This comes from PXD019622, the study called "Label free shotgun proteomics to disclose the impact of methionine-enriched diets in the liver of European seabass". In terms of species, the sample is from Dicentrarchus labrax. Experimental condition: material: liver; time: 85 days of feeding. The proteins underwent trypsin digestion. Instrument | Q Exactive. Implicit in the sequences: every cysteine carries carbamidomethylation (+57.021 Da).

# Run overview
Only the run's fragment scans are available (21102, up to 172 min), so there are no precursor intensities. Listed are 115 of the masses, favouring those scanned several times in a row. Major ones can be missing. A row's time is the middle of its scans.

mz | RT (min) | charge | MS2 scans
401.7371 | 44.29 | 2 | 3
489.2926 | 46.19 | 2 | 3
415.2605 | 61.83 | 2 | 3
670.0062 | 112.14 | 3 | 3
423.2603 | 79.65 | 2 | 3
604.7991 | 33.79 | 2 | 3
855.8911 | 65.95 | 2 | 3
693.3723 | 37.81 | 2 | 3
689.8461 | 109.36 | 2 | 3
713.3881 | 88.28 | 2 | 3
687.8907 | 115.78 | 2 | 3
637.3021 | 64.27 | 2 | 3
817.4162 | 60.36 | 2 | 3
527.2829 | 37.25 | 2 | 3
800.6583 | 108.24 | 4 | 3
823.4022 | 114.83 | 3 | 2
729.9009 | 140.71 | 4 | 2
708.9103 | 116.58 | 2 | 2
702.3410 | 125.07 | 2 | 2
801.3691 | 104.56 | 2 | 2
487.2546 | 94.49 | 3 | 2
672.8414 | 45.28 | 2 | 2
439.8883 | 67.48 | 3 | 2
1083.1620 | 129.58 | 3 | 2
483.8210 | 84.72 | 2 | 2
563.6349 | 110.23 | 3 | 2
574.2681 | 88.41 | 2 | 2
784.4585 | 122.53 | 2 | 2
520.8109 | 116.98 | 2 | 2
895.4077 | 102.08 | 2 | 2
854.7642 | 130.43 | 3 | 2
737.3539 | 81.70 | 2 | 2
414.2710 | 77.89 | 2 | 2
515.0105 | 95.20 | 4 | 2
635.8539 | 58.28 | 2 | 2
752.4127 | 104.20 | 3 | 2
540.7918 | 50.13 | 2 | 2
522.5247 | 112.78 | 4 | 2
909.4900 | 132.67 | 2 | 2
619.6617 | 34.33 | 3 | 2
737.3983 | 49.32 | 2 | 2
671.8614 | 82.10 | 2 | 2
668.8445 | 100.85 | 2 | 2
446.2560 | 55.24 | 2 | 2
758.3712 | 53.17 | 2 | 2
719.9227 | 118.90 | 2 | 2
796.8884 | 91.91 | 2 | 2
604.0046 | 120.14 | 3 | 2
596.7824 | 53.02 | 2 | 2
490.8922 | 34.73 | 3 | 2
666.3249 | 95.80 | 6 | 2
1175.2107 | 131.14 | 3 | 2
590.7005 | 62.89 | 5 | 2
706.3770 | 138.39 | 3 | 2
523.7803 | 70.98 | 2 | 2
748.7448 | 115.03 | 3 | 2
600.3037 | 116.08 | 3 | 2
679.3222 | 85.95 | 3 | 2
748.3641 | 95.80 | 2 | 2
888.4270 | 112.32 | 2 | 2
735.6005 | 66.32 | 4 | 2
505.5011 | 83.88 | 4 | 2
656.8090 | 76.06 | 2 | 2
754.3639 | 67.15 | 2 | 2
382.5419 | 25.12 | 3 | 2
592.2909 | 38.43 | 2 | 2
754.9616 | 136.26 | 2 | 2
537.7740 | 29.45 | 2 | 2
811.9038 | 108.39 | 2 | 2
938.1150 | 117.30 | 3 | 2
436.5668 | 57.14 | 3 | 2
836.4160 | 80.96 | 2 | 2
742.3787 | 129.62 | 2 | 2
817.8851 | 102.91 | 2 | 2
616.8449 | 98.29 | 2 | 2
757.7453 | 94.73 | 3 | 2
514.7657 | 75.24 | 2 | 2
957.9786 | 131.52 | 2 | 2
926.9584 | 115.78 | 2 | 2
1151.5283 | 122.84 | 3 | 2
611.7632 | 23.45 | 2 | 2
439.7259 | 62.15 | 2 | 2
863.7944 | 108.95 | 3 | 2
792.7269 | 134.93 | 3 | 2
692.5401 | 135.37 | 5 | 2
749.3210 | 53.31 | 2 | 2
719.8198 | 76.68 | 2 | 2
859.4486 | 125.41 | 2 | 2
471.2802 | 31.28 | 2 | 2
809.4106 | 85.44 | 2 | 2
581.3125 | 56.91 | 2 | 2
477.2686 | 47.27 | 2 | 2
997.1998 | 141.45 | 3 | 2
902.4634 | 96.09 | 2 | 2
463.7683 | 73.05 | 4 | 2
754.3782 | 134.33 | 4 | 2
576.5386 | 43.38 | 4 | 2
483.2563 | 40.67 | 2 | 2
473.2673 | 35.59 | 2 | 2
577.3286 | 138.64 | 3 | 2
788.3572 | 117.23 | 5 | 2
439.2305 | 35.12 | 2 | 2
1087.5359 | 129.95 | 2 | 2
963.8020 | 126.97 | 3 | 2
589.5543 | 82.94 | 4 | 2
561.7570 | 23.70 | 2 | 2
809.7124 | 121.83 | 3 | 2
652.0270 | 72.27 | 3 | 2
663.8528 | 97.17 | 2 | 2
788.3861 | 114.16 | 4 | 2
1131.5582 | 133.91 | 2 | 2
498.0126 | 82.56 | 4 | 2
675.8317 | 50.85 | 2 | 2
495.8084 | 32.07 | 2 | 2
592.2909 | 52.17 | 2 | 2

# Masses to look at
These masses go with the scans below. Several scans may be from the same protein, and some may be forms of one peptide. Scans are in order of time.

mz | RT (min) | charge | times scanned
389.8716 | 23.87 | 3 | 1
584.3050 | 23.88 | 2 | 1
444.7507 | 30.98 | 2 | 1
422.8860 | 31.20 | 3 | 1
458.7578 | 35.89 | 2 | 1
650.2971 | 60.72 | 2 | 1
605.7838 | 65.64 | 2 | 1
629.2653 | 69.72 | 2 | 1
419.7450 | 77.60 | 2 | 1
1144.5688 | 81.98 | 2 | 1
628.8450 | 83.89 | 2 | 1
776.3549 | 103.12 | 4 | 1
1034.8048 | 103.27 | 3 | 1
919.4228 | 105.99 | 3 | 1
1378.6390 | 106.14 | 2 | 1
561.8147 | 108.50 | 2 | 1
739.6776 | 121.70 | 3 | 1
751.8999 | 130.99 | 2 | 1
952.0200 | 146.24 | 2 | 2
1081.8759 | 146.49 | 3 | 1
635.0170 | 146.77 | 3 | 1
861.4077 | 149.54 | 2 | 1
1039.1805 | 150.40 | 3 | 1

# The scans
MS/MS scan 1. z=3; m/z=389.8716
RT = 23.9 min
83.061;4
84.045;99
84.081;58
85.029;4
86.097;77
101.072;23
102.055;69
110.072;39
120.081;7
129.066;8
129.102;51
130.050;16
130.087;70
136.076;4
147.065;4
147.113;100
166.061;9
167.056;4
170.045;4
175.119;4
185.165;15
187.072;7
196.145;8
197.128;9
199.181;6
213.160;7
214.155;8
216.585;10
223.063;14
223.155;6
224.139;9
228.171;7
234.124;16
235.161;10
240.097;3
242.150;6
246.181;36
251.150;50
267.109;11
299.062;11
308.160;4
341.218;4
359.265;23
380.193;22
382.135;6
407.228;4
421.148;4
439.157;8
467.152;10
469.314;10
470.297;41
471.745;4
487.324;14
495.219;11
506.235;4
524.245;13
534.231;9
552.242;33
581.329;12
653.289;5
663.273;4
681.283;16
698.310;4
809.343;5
Peptide call: LHEDGEQLVK
Confidence: very strong, 99%
Protein: Sterol carrier protein 2 (scp2a, A0A8C4NQI8)
Fragment matches: 84.045: imm. E-H2O, 84.081: imm. K-NH3, 86.097: imm. L/I, 101.072: imm. Q, 102.055: imm. E, 110.072: imm. H, 129.102: y_1-H2O, 130.087: y_1-NH3, 147.113: y_1, 185.165: internal LV-CO, 187.072: internal GE, 213.160: internal LV, 214.155: internal QL-CO, 223.155: a_2, 228.171: y_2-H2O, 242.150: internal QL, 246.181: y_2, 251.150: b_2, 267.109: internal HE, 341.218: internal QLV, 359.265: y_3, 380.193: b_3, 382.135: internal HED, 439.157: internal HEDG, 469.314: y_4-H2O, 470.297: y_4-NH3, 487.324: y_4, 495.219: b_4, 524.245: a_5, 534.231: b_5-H2O, 552.242: b_5, 653.289: a_6, 663.273: b_6-H2O, 681.283: b_6, 809.343: b_7

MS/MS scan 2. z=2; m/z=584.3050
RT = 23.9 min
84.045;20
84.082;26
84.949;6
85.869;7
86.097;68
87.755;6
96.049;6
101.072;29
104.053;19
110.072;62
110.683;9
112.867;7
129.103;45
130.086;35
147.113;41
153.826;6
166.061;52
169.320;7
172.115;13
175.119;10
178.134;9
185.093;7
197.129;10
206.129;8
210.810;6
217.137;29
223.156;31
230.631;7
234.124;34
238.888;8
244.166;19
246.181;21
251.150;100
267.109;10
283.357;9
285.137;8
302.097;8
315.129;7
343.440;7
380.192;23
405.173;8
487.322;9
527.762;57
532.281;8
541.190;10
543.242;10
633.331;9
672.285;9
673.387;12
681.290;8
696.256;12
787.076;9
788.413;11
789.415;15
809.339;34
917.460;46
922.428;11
Same neutral mass as scan 1, in a different charge state and at about the same time. Shared peaks include that scan's b_2, b_3, b_6, b_7, y_1, y_2 and y_4.
Peptide call: LHEDGEQLVK
Confidence: very strong, 99%
Protein: Sterol carrier protein 2 (scp2a, A0A8C4NQI8)
Fragment matches: 84.045: imm. E-H2O, 84.082: imm. K-NH3, 86.097: imm. L/I, 101.072: imm. Q, 110.072: imm. H, 129.103: y_1-H2O, 130.086: y_1-NH3, 147.113: y_1, 223.156: a_2, 246.181: y_2, 251.150: b_2, 267.109: internal HE, 302.097: internal EDG, 315.129: internal GEQ, 380.192: b_3, 405.173: b_7++, 487.322: y_4, 527.762: y_9++, 673.387: y_6, 681.290: b_6, 788.413: y_7, 809.339: b_7, 917.460: y_8, 922.428: b_8

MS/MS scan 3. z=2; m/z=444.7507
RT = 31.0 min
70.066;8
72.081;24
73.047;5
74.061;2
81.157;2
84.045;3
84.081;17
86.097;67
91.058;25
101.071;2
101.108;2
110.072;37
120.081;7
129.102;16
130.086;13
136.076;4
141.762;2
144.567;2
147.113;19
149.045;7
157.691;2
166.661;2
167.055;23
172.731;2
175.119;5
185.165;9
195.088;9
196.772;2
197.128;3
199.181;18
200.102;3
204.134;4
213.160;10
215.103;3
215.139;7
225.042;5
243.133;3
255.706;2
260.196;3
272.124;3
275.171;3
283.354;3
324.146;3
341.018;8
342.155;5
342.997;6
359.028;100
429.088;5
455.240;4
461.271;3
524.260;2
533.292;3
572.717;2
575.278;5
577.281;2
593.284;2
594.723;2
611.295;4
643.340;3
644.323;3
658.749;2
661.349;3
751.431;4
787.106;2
Peptide call: HGFISSLK
Confidence: very strong, 99%
Protein: SEC23 interacting protein (sec23ip, A0A8C4E8B8)
Fragment matches: 84.081: imm. K-NH3, 86.097: imm. L/I, 101.108: imm. K, 110.072: imm. H, 120.081: imm. F, 129.102: y_1-H2O, 130.086: y_1-NH3, 147.113: y_1, 195.088: b_2, 260.196: y_2, 324.146: b_3-H2O, 342.155: b_3, 455.240: b_4, 524.260: b_5-H2O, 611.295: b_6-H2O, 751.431: y_7

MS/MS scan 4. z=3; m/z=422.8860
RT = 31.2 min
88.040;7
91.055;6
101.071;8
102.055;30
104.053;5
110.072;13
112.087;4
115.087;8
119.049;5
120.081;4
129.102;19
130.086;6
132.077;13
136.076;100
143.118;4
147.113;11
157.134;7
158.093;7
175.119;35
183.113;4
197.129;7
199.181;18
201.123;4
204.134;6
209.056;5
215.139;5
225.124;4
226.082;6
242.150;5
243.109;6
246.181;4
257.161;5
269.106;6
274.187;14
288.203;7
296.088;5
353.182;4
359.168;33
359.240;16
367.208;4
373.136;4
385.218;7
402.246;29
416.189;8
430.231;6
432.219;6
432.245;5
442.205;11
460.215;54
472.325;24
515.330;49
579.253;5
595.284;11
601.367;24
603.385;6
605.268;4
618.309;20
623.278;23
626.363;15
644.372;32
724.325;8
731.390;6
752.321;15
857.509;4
Peptide call: RSDTYELQVR
Confidence: very strong, 99%
Protein: Dolichyl-diphosphooligosaccharide--protein glycosyltransferase subunit MAGT1 (LOC127375261, A0A8C4HUA2)
Fragment matches: 88.040: imm. D, 101.071: imm. Q, 102.055: imm. E, 112.087: imm. R-NH3, 136.076: imm. Y, 158.093: y_1-NH3, 175.119: y_1, 242.150: internal LQ, 257.161: y_2-NH3, 274.187: y_2, 359.168: b_3, 385.218: y_3-NH3, 402.246: y_3, 432.219: a_4, 442.205: b_4-H2O, 460.215: b_4, 515.330: y_4, 595.284: a_5, 605.268: b_5-H2O, 623.278: b_5, 626.363: y_5-H2O, 644.372: y_5, 724.325: a_6, 752.321: b_6

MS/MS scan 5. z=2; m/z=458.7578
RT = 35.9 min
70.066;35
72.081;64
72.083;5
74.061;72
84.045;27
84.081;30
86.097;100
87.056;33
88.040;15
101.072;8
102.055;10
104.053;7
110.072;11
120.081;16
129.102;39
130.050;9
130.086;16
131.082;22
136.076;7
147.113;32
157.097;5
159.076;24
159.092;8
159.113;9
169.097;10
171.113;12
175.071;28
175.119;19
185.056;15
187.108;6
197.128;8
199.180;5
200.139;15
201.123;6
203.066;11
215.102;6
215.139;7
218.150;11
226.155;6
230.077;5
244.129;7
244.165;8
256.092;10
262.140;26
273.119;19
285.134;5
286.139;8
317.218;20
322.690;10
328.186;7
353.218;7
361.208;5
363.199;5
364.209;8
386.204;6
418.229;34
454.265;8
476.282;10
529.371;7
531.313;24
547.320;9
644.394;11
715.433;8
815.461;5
Peptide call: TGNLIGVDK
Confidence: very strong, 99%
Protein: NADH dehydrogenase [ubiquinone] 1 alpha subcomplex subunit 12 (ndufa12, A0A8C4IL12)
Fragment matches: 72.081: imm. V, 74.061: a_1, 84.081: imm. K-NH3, 86.097: imm. L/I, 87.056: imm. N, 88.040: imm. D, 129.102: y_1-H2O, 130.086: y_1-NH3, 131.082: a_2, 147.113: y_1, 157.097: internal GV, 159.076: b_2, 171.113: internal IG, 187.108: internal VD-CO, 215.102: internal VD, 244.129: y_2-H2O, 256.092: b_3-NH3, 262.140: y_2, 273.119: b_3, 361.208: y_3, 386.204: b_4, 418.229: y_4, 531.313: y_5, 644.394: y_6, 815.461: y_8

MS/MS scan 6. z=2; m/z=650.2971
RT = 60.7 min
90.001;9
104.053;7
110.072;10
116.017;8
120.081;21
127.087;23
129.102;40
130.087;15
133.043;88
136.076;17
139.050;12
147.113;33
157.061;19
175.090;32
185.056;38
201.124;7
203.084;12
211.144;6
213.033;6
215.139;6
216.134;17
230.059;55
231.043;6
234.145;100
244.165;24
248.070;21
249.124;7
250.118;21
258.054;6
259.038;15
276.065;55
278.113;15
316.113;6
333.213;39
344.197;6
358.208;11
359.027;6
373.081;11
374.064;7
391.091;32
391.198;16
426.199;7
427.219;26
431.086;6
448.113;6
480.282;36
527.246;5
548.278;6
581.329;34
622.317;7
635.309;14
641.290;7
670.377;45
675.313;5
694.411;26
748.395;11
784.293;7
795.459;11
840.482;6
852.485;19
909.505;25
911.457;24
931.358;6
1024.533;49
Peptide call: CDDGGTLTFVSK
Confidence: very strong, 99%
Protein: Actin-related protein 2/3 complex subunit (A0A8C4H854)
Fragment matches: 120.081: imm. F, 129.102: y_1-H2O, 130.087: y_1-NH3, 133.043: a_1, 147.113: y_1, 215.139: internal TL, 216.134: y_2-H2O, 234.145: y_2, 248.070: a_2, 249.124: internal TF, 258.054: b_2-H2O, 276.065: b_2, 333.213: y_3, 373.081: b_3-H2O, 391.091: b_3, 448.113: b_4, 480.282: y_4, 581.329: y_5, 641.290: prec-H2O++, 694.411: y_6, 795.459: y_7, 852.485: y_8, 909.505: y_9, 1024.533: y_10

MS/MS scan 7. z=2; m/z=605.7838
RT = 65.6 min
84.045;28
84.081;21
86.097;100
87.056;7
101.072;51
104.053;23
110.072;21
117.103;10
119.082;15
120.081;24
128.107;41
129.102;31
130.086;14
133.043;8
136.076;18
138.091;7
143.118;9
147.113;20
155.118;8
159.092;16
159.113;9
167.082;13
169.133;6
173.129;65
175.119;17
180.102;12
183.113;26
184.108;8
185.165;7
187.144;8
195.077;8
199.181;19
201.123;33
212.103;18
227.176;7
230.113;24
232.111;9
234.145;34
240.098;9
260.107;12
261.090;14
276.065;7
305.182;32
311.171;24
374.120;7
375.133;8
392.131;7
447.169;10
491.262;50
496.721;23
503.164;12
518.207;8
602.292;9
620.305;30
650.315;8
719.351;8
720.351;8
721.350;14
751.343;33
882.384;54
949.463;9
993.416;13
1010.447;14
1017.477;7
Peptide call: VTQMMEWASK
Confidence: very strong, 99%
Protein: Dolichyl-diphosphooligosaccharide--protein glycosyltransferase subunit MAGT1 (LOC127375261, A0A8C4HUA2)
Fragment matches: 84.045: imm. E-H2O, 84.081: imm. K-NH3, 101.072: imm. Q, 104.053: imm. M, 129.102: y_1-H2O, 130.086: y_1-NH3, 147.113: y_1, 159.092: imm. W, 173.129: a_2, 183.113: b_2-H2O, 201.123: b_2, 212.103: internal TQ-H2O, 230.113: internal TQ, 232.111: internal QM-CO, 234.145: y_2, 260.107: internal QM, 261.090: internal ME, 305.182: y_3, 311.171: b_3-H2O, 374.120: internal MME-H2O, 392.131: internal MME, 447.169: internal MEW, 491.262: y_4, 496.721: y_8-H2O++, 518.207: internal MEWA, 602.292: y_5-H2O, 620.305: y_5, 751.343: y_6, 882.384: y_7, 993.416: y_8-NH3, 1010.447: y_8

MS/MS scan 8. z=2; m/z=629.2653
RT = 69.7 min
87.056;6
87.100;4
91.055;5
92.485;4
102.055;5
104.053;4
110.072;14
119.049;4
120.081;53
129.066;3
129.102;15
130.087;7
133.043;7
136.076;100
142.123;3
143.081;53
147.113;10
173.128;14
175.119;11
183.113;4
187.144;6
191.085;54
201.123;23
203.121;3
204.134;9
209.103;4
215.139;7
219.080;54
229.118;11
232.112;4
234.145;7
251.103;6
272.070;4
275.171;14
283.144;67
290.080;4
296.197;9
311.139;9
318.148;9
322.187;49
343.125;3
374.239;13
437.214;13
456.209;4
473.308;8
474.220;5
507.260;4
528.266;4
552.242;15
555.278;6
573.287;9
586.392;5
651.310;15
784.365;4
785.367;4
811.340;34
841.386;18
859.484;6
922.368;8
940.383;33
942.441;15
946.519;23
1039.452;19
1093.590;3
Peptide call: SMVECVDDFR
Confidence: very strong, 99%
Protein: SEC23 interacting protein (sec23ip, A0A8C4E8B8)
Fragment matches: 102.055: imm. E, 104.053: imm. M, 120.081: imm. F, 133.043: imm. C(cam), 175.119: y_1, 191.085: a_2, 219.080: b_2, 318.148: b_3, 322.187: y_2, 437.214: y_3, 552.242: y_4, 651.310: y_5, 811.340: y_6, 922.368: y_7-H2O, 940.383: y_7, 1039.452: y_8

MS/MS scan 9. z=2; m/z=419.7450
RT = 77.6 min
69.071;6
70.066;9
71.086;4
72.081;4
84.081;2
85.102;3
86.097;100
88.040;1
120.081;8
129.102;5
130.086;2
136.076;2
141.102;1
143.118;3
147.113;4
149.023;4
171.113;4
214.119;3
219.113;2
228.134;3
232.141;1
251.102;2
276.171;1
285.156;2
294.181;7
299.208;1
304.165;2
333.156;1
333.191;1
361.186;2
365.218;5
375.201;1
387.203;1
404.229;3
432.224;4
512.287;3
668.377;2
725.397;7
Peptide call: IGGVFAFK
Confidence: very strong, 99%
Protein: Sterol carrier protein 2 (scp2a, A0A8C4NQI8)
Fragment matches: 72.081: imm. V, 84.081: imm. K-NH3, 86.097: imm. L/I, 120.081: imm. F, 129.102: y_1-H2O, 130.086: y_1-NH3, 143.118: a_2, 147.113: y_1, 171.113: b_2, 214.119: internal GGV, 219.113: internal FA, 228.134: b_3, 276.171: y_2-H2O, 294.181: y_2, 304.165: internal GVF, 361.186: internal GGVF, 365.218: y_3, 375.201: internal GVFA, 512.287: y_4, 668.377: y_6, 725.397: y_7

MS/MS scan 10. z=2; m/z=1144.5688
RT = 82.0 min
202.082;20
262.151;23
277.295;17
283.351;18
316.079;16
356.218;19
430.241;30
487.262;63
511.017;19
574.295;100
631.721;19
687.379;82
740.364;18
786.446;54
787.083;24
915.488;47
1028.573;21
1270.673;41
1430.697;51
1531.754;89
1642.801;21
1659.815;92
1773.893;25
Peptide call: ISNSNLQTCNQLEVLSGPASR
Confidence: very strong, 99%
Protein: Alpha-mannosidase (A0A8C4GJ94)
Fragment matches: 202.082: internal SN, 262.151: y_2, 430.241: y_4, 487.262: y_5, 574.295: y_6, 687.379: y_7, 740.364: b_7-NH3, 786.446: y_8, 915.488: y_9, 1028.573: y_10, 1270.673: y_12, 1430.697: y_13, 1531.754: y_14, 1659.815: y_15

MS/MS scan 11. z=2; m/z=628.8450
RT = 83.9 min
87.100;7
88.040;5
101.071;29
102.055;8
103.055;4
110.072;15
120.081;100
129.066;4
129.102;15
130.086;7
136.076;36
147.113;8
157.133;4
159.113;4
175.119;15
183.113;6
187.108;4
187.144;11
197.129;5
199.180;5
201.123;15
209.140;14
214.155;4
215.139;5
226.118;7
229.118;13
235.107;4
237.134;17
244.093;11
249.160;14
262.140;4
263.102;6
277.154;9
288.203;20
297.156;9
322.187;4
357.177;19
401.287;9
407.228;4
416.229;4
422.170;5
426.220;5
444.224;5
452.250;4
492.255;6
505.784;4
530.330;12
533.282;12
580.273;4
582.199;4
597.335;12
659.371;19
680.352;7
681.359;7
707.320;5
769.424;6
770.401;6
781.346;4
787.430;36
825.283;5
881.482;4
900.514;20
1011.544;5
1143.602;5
Peptide call: LDQLQEELLR
Confidence: very strong, 99%
Protein: Dynamin-like GTPase OPA1, mitochondrial (opa1, A0A8C4FBA7)
Fragment matches: 88.040: imm. D, 101.071: imm. Q, 102.055: imm. E, 175.119: y_1, 201.123: a_2, 229.118: b_2, 288.203: y_2, 357.177: b_3, 401.287: y_3, 452.250: b_4-H2O, 505.784: y_8-H2O++, 530.330: y_4, 659.371: y_5, 769.424: y_6-H2O, 770.401: y_6-NH3, 787.430: y_6, 900.514: y_7, 1011.544: y_8-NH3, 1143.602: y_9

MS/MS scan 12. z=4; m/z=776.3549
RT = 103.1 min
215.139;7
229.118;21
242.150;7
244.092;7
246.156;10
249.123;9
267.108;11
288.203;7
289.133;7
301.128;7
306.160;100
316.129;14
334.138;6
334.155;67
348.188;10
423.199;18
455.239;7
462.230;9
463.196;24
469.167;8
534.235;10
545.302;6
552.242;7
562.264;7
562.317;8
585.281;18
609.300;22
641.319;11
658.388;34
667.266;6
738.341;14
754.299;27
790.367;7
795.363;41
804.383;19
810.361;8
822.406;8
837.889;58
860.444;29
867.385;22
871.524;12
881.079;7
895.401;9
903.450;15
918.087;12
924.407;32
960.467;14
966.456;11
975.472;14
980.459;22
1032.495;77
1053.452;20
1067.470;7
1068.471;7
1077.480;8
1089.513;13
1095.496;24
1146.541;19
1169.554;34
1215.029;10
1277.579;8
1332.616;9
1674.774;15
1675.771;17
Peptide call: FWEVISDEHGIDPSGTYHGDSDLQLER
Confidence: very strong, 99%
Protein: a variant or close relative of Tubulin beta chain (tubb2b, A0A8P4FVI1)
Fragment matches: 229.118: internal EV, 242.150: internal LQ, 267.108: internal EH, 301.128: internal YH, 306.160: a_2, 316.129: internal WE, 334.155: b_2, 423.199: internal HGID, 463.196: b_3, 469.167: internal SDEH, 545.302: y_4, 562.264: b_4, 585.281: y_10++, 658.388: y_5, 837.889: y_15++, 860.444: y_7, 895.401: y_16++, 975.472: y_8, 980.459: y_18++, 1032.495: y_9, 1169.554: y_10, 1332.616: y_11, 1674.774: y_15, 1675.771: y_15 M+1
Likely interfering peptide: AFVHWYVGEGMEEGEFSEAR, charge 3, m/z 777.35; its peaks: 246.156: y_2, 455.239: b_4, 462.230: y_4, 609.300: y_5, 641.319: b_5, 738.341: y_6, 795.363: y_7, 804.383: b_6, 903.450: b_7, 924.407: y_8, 960.467: b_8, 1053.452: y_9, 1089.513: b_9, 1146.541: b_10, 1277.579: b_11

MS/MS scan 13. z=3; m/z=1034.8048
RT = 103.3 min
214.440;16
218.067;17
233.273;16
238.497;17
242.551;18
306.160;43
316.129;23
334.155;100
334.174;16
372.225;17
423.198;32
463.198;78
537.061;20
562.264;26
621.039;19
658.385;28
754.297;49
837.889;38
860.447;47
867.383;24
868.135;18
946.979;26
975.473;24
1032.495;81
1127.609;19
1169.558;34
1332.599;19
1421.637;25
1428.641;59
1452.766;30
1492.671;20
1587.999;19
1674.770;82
Same neutral mass as scan 12, at another charge and at about the same time. Recurring here: scan 12's b_4, y_5, y_7, y_8, y_9, y_10, y_15 and y_15++.
Peptide call: FWEVISDEHGIDPSGTYHGDSDLQLER
Confidence: strong, 90%
Protein: a variant or close relative of Tubulin beta chain (tubb2b, A0A8P4FVI1)
Fragment matches: 306.160: a_2, 316.129: internal WE, 334.155: b_2, 423.198: internal HGID, 463.198: b_3, 562.264: b_4, 658.385: y_5, 837.889: y_15++, 860.447: y_7, 975.473: y_8, 1032.495: y_9, 1169.558: y_10, 1428.641: b_12, 1674.770: y_15

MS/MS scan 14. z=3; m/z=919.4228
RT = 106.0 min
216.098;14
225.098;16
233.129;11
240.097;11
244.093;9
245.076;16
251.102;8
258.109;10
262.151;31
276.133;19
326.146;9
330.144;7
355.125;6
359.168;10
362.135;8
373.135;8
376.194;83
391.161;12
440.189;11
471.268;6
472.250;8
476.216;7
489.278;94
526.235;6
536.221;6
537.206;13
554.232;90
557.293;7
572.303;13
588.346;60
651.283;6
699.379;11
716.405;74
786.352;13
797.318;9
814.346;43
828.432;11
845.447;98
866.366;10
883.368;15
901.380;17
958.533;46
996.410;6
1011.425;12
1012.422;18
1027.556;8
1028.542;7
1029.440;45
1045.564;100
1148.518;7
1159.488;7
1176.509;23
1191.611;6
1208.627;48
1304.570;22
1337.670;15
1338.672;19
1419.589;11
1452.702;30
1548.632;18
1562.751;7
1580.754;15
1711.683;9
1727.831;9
Peptide call: HSTNNPYSQFQDEYSLEQVINSR
Confidence: very strong, 99%
Protein: Sterol carrier protein 2 (scp2a, A0A8C4NQI8)
Fragment matches: 216.098: internal TN, 225.098: b_2, 240.097: internal EQ-H2O, 244.093: internal QD, 245.076: internal DE, 251.102: internal YS, 258.109: internal EQ, 262.151: y_2, 276.133: internal QF, 326.146: b_3, 330.144: internal TNN, 355.125: internal QDE-H2O, 359.168: y_3-NH3, 373.135: internal QDE, 376.194: y_3, 391.161: internal FQD, 440.189: b_4, 471.268: y_4-H2O, 472.250: y_4-NH3, 476.216: internal PYSQ, 489.278: y_4, 526.235: a_5, 536.221: b_5-H2O, 537.206: b_5-NH3, 554.232: b_5, 588.346: y_5, 651.283: b_6, 699.379: y_6-NH3, 716.405: y_6, 786.352: a_7, 797.318: b_7-NH3, 814.346: b_7, 845.447: y_7, 883.368: b_8-H2O, 901.380: b_8, 958.533: y_8, 1011.425: b_9-H2O, 1027.556: y_9-H2O, 1028.542: y_9-NH3, 1029.440: b_9, 1045.564: y_9, 1148.518: a_10, 1159.488: b_10-NH3, 1176.509: b_10, 1191.611: y_10-NH3, 1208.627: y_10, 1304.570: b_11, 1337.670: y_11, 1338.672: y_11 M+1, 1419.589: b_12, 1452.702: y_12, 1548.632: b_13, 1562.751: y_13-H2O, 1580.754: y_13, 1711.683: b_14, 1727.831: y_14

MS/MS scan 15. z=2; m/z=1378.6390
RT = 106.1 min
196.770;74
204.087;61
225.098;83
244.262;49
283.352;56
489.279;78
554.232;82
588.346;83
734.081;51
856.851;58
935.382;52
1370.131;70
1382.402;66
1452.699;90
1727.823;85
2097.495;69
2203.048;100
Same neutral mass as scan 14, in a different charge state and at about the same time. Shared peaks include scan 14's b_2, b_5, y_4, y_5, y_12 and y_14.
Peptide call: HSTNNPYSQFQDEYSLEQVINSR
Confidence: strong, 90%
Protein: Sterol carrier protein 2 (scp2a, A0A8C4NQI8)
Fragment matches: 225.098: b_2, 489.279: y_4, 554.232: b_5, 588.346: y_5, 1452.699: y_12, 1727.823: y_14, 2203.048: y_18

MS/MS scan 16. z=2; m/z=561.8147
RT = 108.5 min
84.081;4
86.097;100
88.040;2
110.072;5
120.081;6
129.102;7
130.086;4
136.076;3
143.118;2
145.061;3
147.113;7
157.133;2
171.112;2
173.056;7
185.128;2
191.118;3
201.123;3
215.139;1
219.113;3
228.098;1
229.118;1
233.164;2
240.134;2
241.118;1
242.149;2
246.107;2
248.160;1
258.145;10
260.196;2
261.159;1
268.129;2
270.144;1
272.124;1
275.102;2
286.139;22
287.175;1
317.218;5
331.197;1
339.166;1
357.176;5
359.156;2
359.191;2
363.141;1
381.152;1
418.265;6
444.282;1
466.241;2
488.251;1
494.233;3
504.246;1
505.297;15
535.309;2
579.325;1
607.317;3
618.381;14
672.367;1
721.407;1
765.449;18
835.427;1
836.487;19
Peptide call: no confident match

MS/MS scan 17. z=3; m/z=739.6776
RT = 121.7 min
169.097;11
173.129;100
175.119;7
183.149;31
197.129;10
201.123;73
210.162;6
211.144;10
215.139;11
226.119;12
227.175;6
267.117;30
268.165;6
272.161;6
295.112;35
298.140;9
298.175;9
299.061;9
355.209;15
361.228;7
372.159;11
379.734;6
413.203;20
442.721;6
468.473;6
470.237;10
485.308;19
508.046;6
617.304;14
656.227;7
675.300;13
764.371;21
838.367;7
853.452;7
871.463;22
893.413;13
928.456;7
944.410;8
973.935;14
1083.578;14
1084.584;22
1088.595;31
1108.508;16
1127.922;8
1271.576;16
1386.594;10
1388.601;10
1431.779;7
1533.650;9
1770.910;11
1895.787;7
Peptide call: SIAPLSDFDYSQEFFDHAK
Confidence: very strong, 99%
Protein: Guanine nucleotide-binding protein G(Olf) subunit alpha (A0A8C4IUB9)
Fragment matches: 173.129: a_2, 201.123: b_2, 272.161: b_3, 298.175: internal PLS, 355.209: y_3, 413.203: internal PLSD, 470.237: y_4, 617.304: y_5, 675.300: internal PLSDFD, 764.371: y_6, 893.413: y_7, 1108.508: y_9, 1271.576: y_10, 1386.594: y_11, 1533.650: y_12

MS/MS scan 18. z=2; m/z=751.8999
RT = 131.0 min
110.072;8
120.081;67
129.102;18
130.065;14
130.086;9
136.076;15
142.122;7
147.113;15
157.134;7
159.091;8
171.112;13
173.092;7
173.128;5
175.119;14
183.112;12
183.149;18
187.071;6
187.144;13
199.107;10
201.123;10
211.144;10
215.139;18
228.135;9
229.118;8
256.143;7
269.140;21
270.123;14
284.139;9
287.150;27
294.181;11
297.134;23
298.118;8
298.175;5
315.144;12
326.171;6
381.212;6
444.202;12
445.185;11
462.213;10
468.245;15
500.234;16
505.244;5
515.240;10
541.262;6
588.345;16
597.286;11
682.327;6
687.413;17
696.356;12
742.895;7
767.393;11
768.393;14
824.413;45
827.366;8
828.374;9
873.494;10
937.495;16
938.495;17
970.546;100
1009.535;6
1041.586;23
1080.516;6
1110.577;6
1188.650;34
Peptide call: QWFAPWVSQVVR
Confidence: very strong, 99%
Protein: Alpha-mannosidase (A0A8C4GJ94)
Fragment matches: 120.081: imm. F, 159.091: imm. W, 175.119: y_1, 228.135: internal QV, 256.143: internal PW-CO, 284.139: internal PW, 287.150: a_2, 297.134: b_2-H2O, 298.118: b_2-NH3, 315.144: b_2, 444.202: b_3-H2O, 445.185: b_3-NH3, 462.213: b_3, 515.240: b_4-H2O, 588.345: y_5, 687.413: y_6, 742.895: prec-H2O++, 873.494: y_7, 970.546: y_8, 1041.586: y_9, 1188.650: y_10
Likely interfering peptide: LTPLSSDPTEVTAIGAVESSFK, charge 3, m/z 750.39; its peaks: 147.113: y_1, 215.139: b_2, 294.181: y_2, 381.212: y_3, 468.245: y_4, 597.286: y_5, 696.356: y_6, 767.393: y_7, 824.413: y_8, 937.495: y_9

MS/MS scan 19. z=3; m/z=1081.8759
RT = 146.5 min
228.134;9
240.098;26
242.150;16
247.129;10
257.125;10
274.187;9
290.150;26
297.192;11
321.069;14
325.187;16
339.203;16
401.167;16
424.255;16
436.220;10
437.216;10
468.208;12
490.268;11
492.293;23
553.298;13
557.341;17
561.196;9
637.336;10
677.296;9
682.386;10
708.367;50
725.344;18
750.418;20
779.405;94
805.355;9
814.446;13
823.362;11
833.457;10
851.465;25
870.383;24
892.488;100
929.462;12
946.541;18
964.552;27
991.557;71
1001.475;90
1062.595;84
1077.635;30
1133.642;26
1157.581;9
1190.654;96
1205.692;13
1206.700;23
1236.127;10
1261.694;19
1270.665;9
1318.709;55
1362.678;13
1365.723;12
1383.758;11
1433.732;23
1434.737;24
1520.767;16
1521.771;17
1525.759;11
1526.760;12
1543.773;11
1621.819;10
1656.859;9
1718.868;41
Peptide call: KVFDFLTLLQCCPTSDGAGAAVLASEAFVR
Confidence: very strong, 99%
Protein: Sterol carrier protein 2 (scp2a, A0A8C4NQI8)
Fragment matches: 242.150: internal LQ, 257.125: internal GAGA, 274.187: y_2, 321.069: internal CC, 401.167: internal PTSD, 490.268: b_4, 492.293: y_4, 637.336: b_5, 708.367: y_6, 750.418: b_6, 779.405: y_7, 833.457: b_7-H2O, 851.465: b_7, 892.488: y_8, 946.541: b_8-H2O, 964.552: b_8, 991.557: y_9, 1062.595: y_10, 1077.635: b_9, 1190.654: y_12, 1205.692: b_10, 1261.694: y_13, 1318.709: y_14, 1365.723: b_11, 1433.732: y_15, 1434.737: y_15 M+1, 1520.767: y_16, 1521.771: y_16 M+1, 1525.759: b_12, 1526.760: b_12 M+1, 1621.819: y_17, 1718.868: y_18

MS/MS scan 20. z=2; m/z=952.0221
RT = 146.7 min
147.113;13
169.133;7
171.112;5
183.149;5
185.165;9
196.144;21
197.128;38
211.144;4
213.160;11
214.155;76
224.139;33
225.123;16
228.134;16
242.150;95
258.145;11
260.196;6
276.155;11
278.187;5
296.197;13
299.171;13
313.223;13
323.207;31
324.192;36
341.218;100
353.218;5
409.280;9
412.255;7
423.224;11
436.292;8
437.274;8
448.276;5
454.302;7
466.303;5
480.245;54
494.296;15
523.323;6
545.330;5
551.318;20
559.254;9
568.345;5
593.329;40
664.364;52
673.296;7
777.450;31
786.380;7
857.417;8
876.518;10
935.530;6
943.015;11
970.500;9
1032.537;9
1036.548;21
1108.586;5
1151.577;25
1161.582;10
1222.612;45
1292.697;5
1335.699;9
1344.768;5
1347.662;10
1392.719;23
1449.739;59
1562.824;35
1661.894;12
Peptide call: QLVLGGLADCVLALGFEK
Confidence: very strong, 99%
Protein: Sterol carrier protein 2 (scp2a, A0A8C4NQI8)
Fragment matches: 147.113: y_1, 171.112: internal LG, 185.165: internal LV-CO, 213.160: internal LV, 214.155: a_2, 224.139: b_2-H2O, 225.123: b_2-NH3, 228.134: internal LGG, 242.150: b_2, 258.145: y_2-H2O, 276.155: y_2, 299.171: internal GGLA, 313.223: a_3, 323.207: b_3-H2O, 324.192: b_3-NH3, 341.218: b_3, 423.224: y_3, 436.292: b_4-H2O, 437.274: b_4-NH3, 454.302: b_4, 480.245: y_4, 494.296: b_5-NH3, 551.318: b_6-NH3, 568.345: b_6, 593.329: y_5, 664.364: y_6, 777.450: y_7, 876.518: y_8, 943.015: prec-H2O++, 1036.548: y_9, 1108.586: b_11-H2O, 1151.577: y_10, 1222.612: y_11, 1292.697: b_13-H2O, 1335.699: y_12, 1392.719: y_13, 1449.739: y_14, 1562.824: y_15, 1661.894: y_16

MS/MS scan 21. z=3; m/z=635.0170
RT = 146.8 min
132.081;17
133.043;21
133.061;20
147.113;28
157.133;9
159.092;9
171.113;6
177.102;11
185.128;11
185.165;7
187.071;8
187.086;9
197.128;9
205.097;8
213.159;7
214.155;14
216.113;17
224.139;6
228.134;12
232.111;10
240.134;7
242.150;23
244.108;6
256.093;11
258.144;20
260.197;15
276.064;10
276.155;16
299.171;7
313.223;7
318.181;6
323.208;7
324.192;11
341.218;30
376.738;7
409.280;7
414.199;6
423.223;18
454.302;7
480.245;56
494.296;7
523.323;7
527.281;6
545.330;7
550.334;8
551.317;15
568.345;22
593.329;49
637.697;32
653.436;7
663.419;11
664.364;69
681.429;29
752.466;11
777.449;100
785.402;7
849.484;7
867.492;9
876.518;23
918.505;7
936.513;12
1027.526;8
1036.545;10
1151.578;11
Same neutral mass as scan 20, at another charge and at about the same time. Shared peaks include that scan's y_3, y_4, y_5, y_6, y_7, y_8, y_9 and y_10.
Peptide call: QLVLGGLADCVLALGFEK
Confidence: very strong, 99%
Protein: Sterol carrier protein 2 (scp2a, A0A8C4NQI8)
Fragment matches: 133.043: imm. C(cam), 147.113: y_1, 157.133: internal LA-CO, 171.113: internal LG, 177.102: internal GF-CO, 185.128: internal LA, 185.165: internal LV-CO, 187.071: internal AD, 205.097: internal GF, 213.159: internal LV, 214.155: a_2, 224.139: b_2-H2O, 228.134: internal LGG, 232.111: y_4-NH3++, 242.150: b_2, 258.144: y_2-H2O, 276.064: internal DC, 276.155: y_2, 299.171: internal GGLA, 313.223: a_3, 318.181: internal LGF, 323.208: b_3-H2O, 324.192: b_3-NH3, 341.218: b_3, 423.223: y_3, 454.302: b_4, 480.245: y_4, 494.296: b_5-NH3, 550.334: b_6-H2O, 551.317: b_6-NH3, 568.345: b_6, 593.329: y_5, 653.436: a_7, 663.419: b_7-H2O, 664.364: y_6, 681.429: b_7, 752.466: b_8, 777.449: y_7, 849.484: b_9-H2O, 867.492: b_9, 876.518: y_8, 1027.526: b_10, 1036.545: y_9, 1151.578: y_10

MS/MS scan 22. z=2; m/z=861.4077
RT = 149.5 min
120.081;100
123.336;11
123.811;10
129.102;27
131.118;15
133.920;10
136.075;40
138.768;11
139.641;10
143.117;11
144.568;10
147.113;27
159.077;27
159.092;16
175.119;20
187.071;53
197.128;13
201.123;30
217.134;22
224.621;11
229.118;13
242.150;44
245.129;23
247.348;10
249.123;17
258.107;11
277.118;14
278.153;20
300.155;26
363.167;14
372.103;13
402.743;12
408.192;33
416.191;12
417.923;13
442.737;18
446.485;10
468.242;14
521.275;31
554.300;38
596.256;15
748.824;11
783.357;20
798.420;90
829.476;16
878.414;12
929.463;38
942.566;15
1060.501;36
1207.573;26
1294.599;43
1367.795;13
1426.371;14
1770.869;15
Peptide call: DALQSFMMPFYLMK
Confidence: very strong, 99%
Protein: WW domain binding protein 2 (wbp2, A0A8C4GH18)
Fragment matches: 120.081: imm. F, 129.102: y_1-H2O, 136.075: imm. Y, 147.113: y_1, 159.077: a_2, 187.071: b_2, 217.134: internal PF-CO, 242.150: internal LQ, 245.129: internal PF, 278.153: y_2, 300.155: b_3, 363.167: internal QSF, 408.192: internal PFY, 521.275: internal PFYL, 554.300: y_4, 798.420: y_6, 929.463: y_7, 1060.501: y_8, 1207.573: y_9, 1294.599: y_10

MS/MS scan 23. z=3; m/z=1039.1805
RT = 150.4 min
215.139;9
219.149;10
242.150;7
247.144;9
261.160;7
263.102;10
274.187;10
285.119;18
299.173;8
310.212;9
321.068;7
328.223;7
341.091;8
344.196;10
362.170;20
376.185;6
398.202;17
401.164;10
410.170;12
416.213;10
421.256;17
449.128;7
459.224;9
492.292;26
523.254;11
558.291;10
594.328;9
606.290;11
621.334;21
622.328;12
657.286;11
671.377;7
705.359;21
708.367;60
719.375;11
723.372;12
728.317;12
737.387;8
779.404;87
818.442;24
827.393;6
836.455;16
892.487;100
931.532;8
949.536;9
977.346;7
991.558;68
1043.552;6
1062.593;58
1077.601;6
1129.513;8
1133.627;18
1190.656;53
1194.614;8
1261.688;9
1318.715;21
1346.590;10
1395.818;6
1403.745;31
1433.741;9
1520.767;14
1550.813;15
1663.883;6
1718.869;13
Relative to scan 19, this peptide measures about 128.09 Da lighter. The peaks in common include scan 19's y_9, y_10, y_12, y_13, y_14, y_15, y_16 and y_18. Shifted by that mass: that scan's b_6 to 622.328 (b_5 here), b_7 to 723.372 (b_6 here), b_8 to 836.455 (b_7 here), b_9 to 949.536 (b_8 here), b_10 to 1077.601 (b_9 here).
Peptide call: VFDFLTLLQCCPTSDGAGAAVLASEAFVR
Confidence: very strong, 99%
Protein: Sterol carrier protein 2 (scp2a, A0A8C4NQI8)
Fragment matches: 215.139: internal LT, 219.149: a_2, 242.150: internal LQ, 247.144: b_2, 261.160: internal FL, 263.102: internal FD, 274.187: y_2, 299.173: internal GAAV, 310.212: internal LTL-H2O, 321.068: internal CC, 328.223: internal LTL, 362.170: b_3, 376.185: internal DFL, 401.164: internal PTSD, 410.170: internal FDF, 421.256: y_3, 449.128: internal QCC, 492.292: y_4, 523.254: internal FDFL, 594.328: a_5, 621.334: y_5, 622.328: b_5, 705.359: b_6-H2O, 708.367: y_6, 723.372: b_6, 779.404: y_7, 818.442: b_7-H2O, 836.455: b_7, 892.487: y_8, 931.532: b_8-H2O, 949.536: b_8, 991.558: y_9, 1062.593: y_10, 1077.601: b_9, 1133.627: y_11, 1190.656: y_12, 1261.688: y_13, 1318.715: y_14, 1433.741: y_15, 1520.767: y_16, 1718.869: y_18

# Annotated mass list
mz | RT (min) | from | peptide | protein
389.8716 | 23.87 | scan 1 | LHEDGEQLVK | scp2a
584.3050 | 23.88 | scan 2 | LHEDGEQLVK | scp2a
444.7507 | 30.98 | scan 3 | HGFISSLK | sec23ip
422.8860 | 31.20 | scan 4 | RSDTYELQVR | Dolichyl-diphosphooligosaccharide--protein glycosyltransferase subunit MAGT1 (A0A8C4HUA2)
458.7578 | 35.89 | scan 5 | TGNLIGVDK | ndufa12
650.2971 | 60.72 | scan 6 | CDDGGTLTFVSK | Actin-related protein 2/3 complex subunit (A0A8C4H854)
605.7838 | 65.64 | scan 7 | VTQMMEWASK | Dolichyl-diphosphooligosaccharide--protein glycosyltransferase subunit MAGT1 (A0A8C4HUA2)
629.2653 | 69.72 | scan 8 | SMVECVDDFR | sec23ip
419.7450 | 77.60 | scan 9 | IGGVFAFK | scp2a
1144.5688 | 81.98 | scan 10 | ISNSNLQTCNQLEVLSGPASR | Alpha-mannosidase (A0A8C4GJ94)
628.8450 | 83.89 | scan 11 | LDQLQEELLR | opa1
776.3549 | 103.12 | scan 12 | FWEVISDEHGIDPSGTYHGDSDLQLER | a variant or close relative of tubb2b
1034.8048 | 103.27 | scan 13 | FWEVISDEHGIDPSGTYHGDSDLQLER | a variant or close relative of tubb2b
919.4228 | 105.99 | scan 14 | HSTNNPYSQFQDEYSLEQVINSR | scp2a
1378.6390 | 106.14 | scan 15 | HSTNNPYSQFQDEYSLEQVINSR | scp2a
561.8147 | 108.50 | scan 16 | unassigned | -
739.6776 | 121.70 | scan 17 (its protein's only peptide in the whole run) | SIAPLSDFDYSQEFFDHAK | Guanine nucleotide-binding protein G(Olf) subunit alpha (A0A8C4IUB9) (rests on one peptide)
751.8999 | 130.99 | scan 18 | QWFAPWVSQVVR | Alpha-mannosidase (A0A8C4GJ94)
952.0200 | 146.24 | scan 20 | QLVLGGLADCVLALGFEK | scp2a
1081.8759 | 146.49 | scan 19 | KVFDFLTLLQCCPTSDGAGAAVLASEAFVR | scp2a
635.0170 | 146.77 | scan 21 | QLVLGGLADCVLALGFEK | scp2a
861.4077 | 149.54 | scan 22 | DALQSFMMPFYLMK | wbp2
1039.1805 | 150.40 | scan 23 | VFDFLTLLQCCPTSDGAGAAVLASEAFVR | scp2a

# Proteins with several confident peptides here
- Scans 1, 2, 9, 14, 15, 19, 20, 21 and 23: 6 peptides of Sterol carrier protein 2 (scp2a, A0A8C4NQI8). These scans cover residues 91-108, 176-228, 427-436 and 438-445 of its 522 residues.
- Scans 3 and 8: 2 peptides of SEC23 interacting protein (sec23ip, A0A8C4E8B8). These scans cover residues 450-459 and 846-853 of its 969 residues.
- Scans 4 and 7: 2 peptides of Dolichyl-diphosphooligosaccharide--protein glycosyltransferase subunit MAGT1 (LOC127375261, A0A8C4HUA2). These scans cover residues 33-42 and 142-151 of its 327 residues.
- Scans 10 and 18: 2 peptides of Alpha-mannosidase (A0A8C4GJ94). These scans cover residues 396-416 and 683-694 of its 997 residues.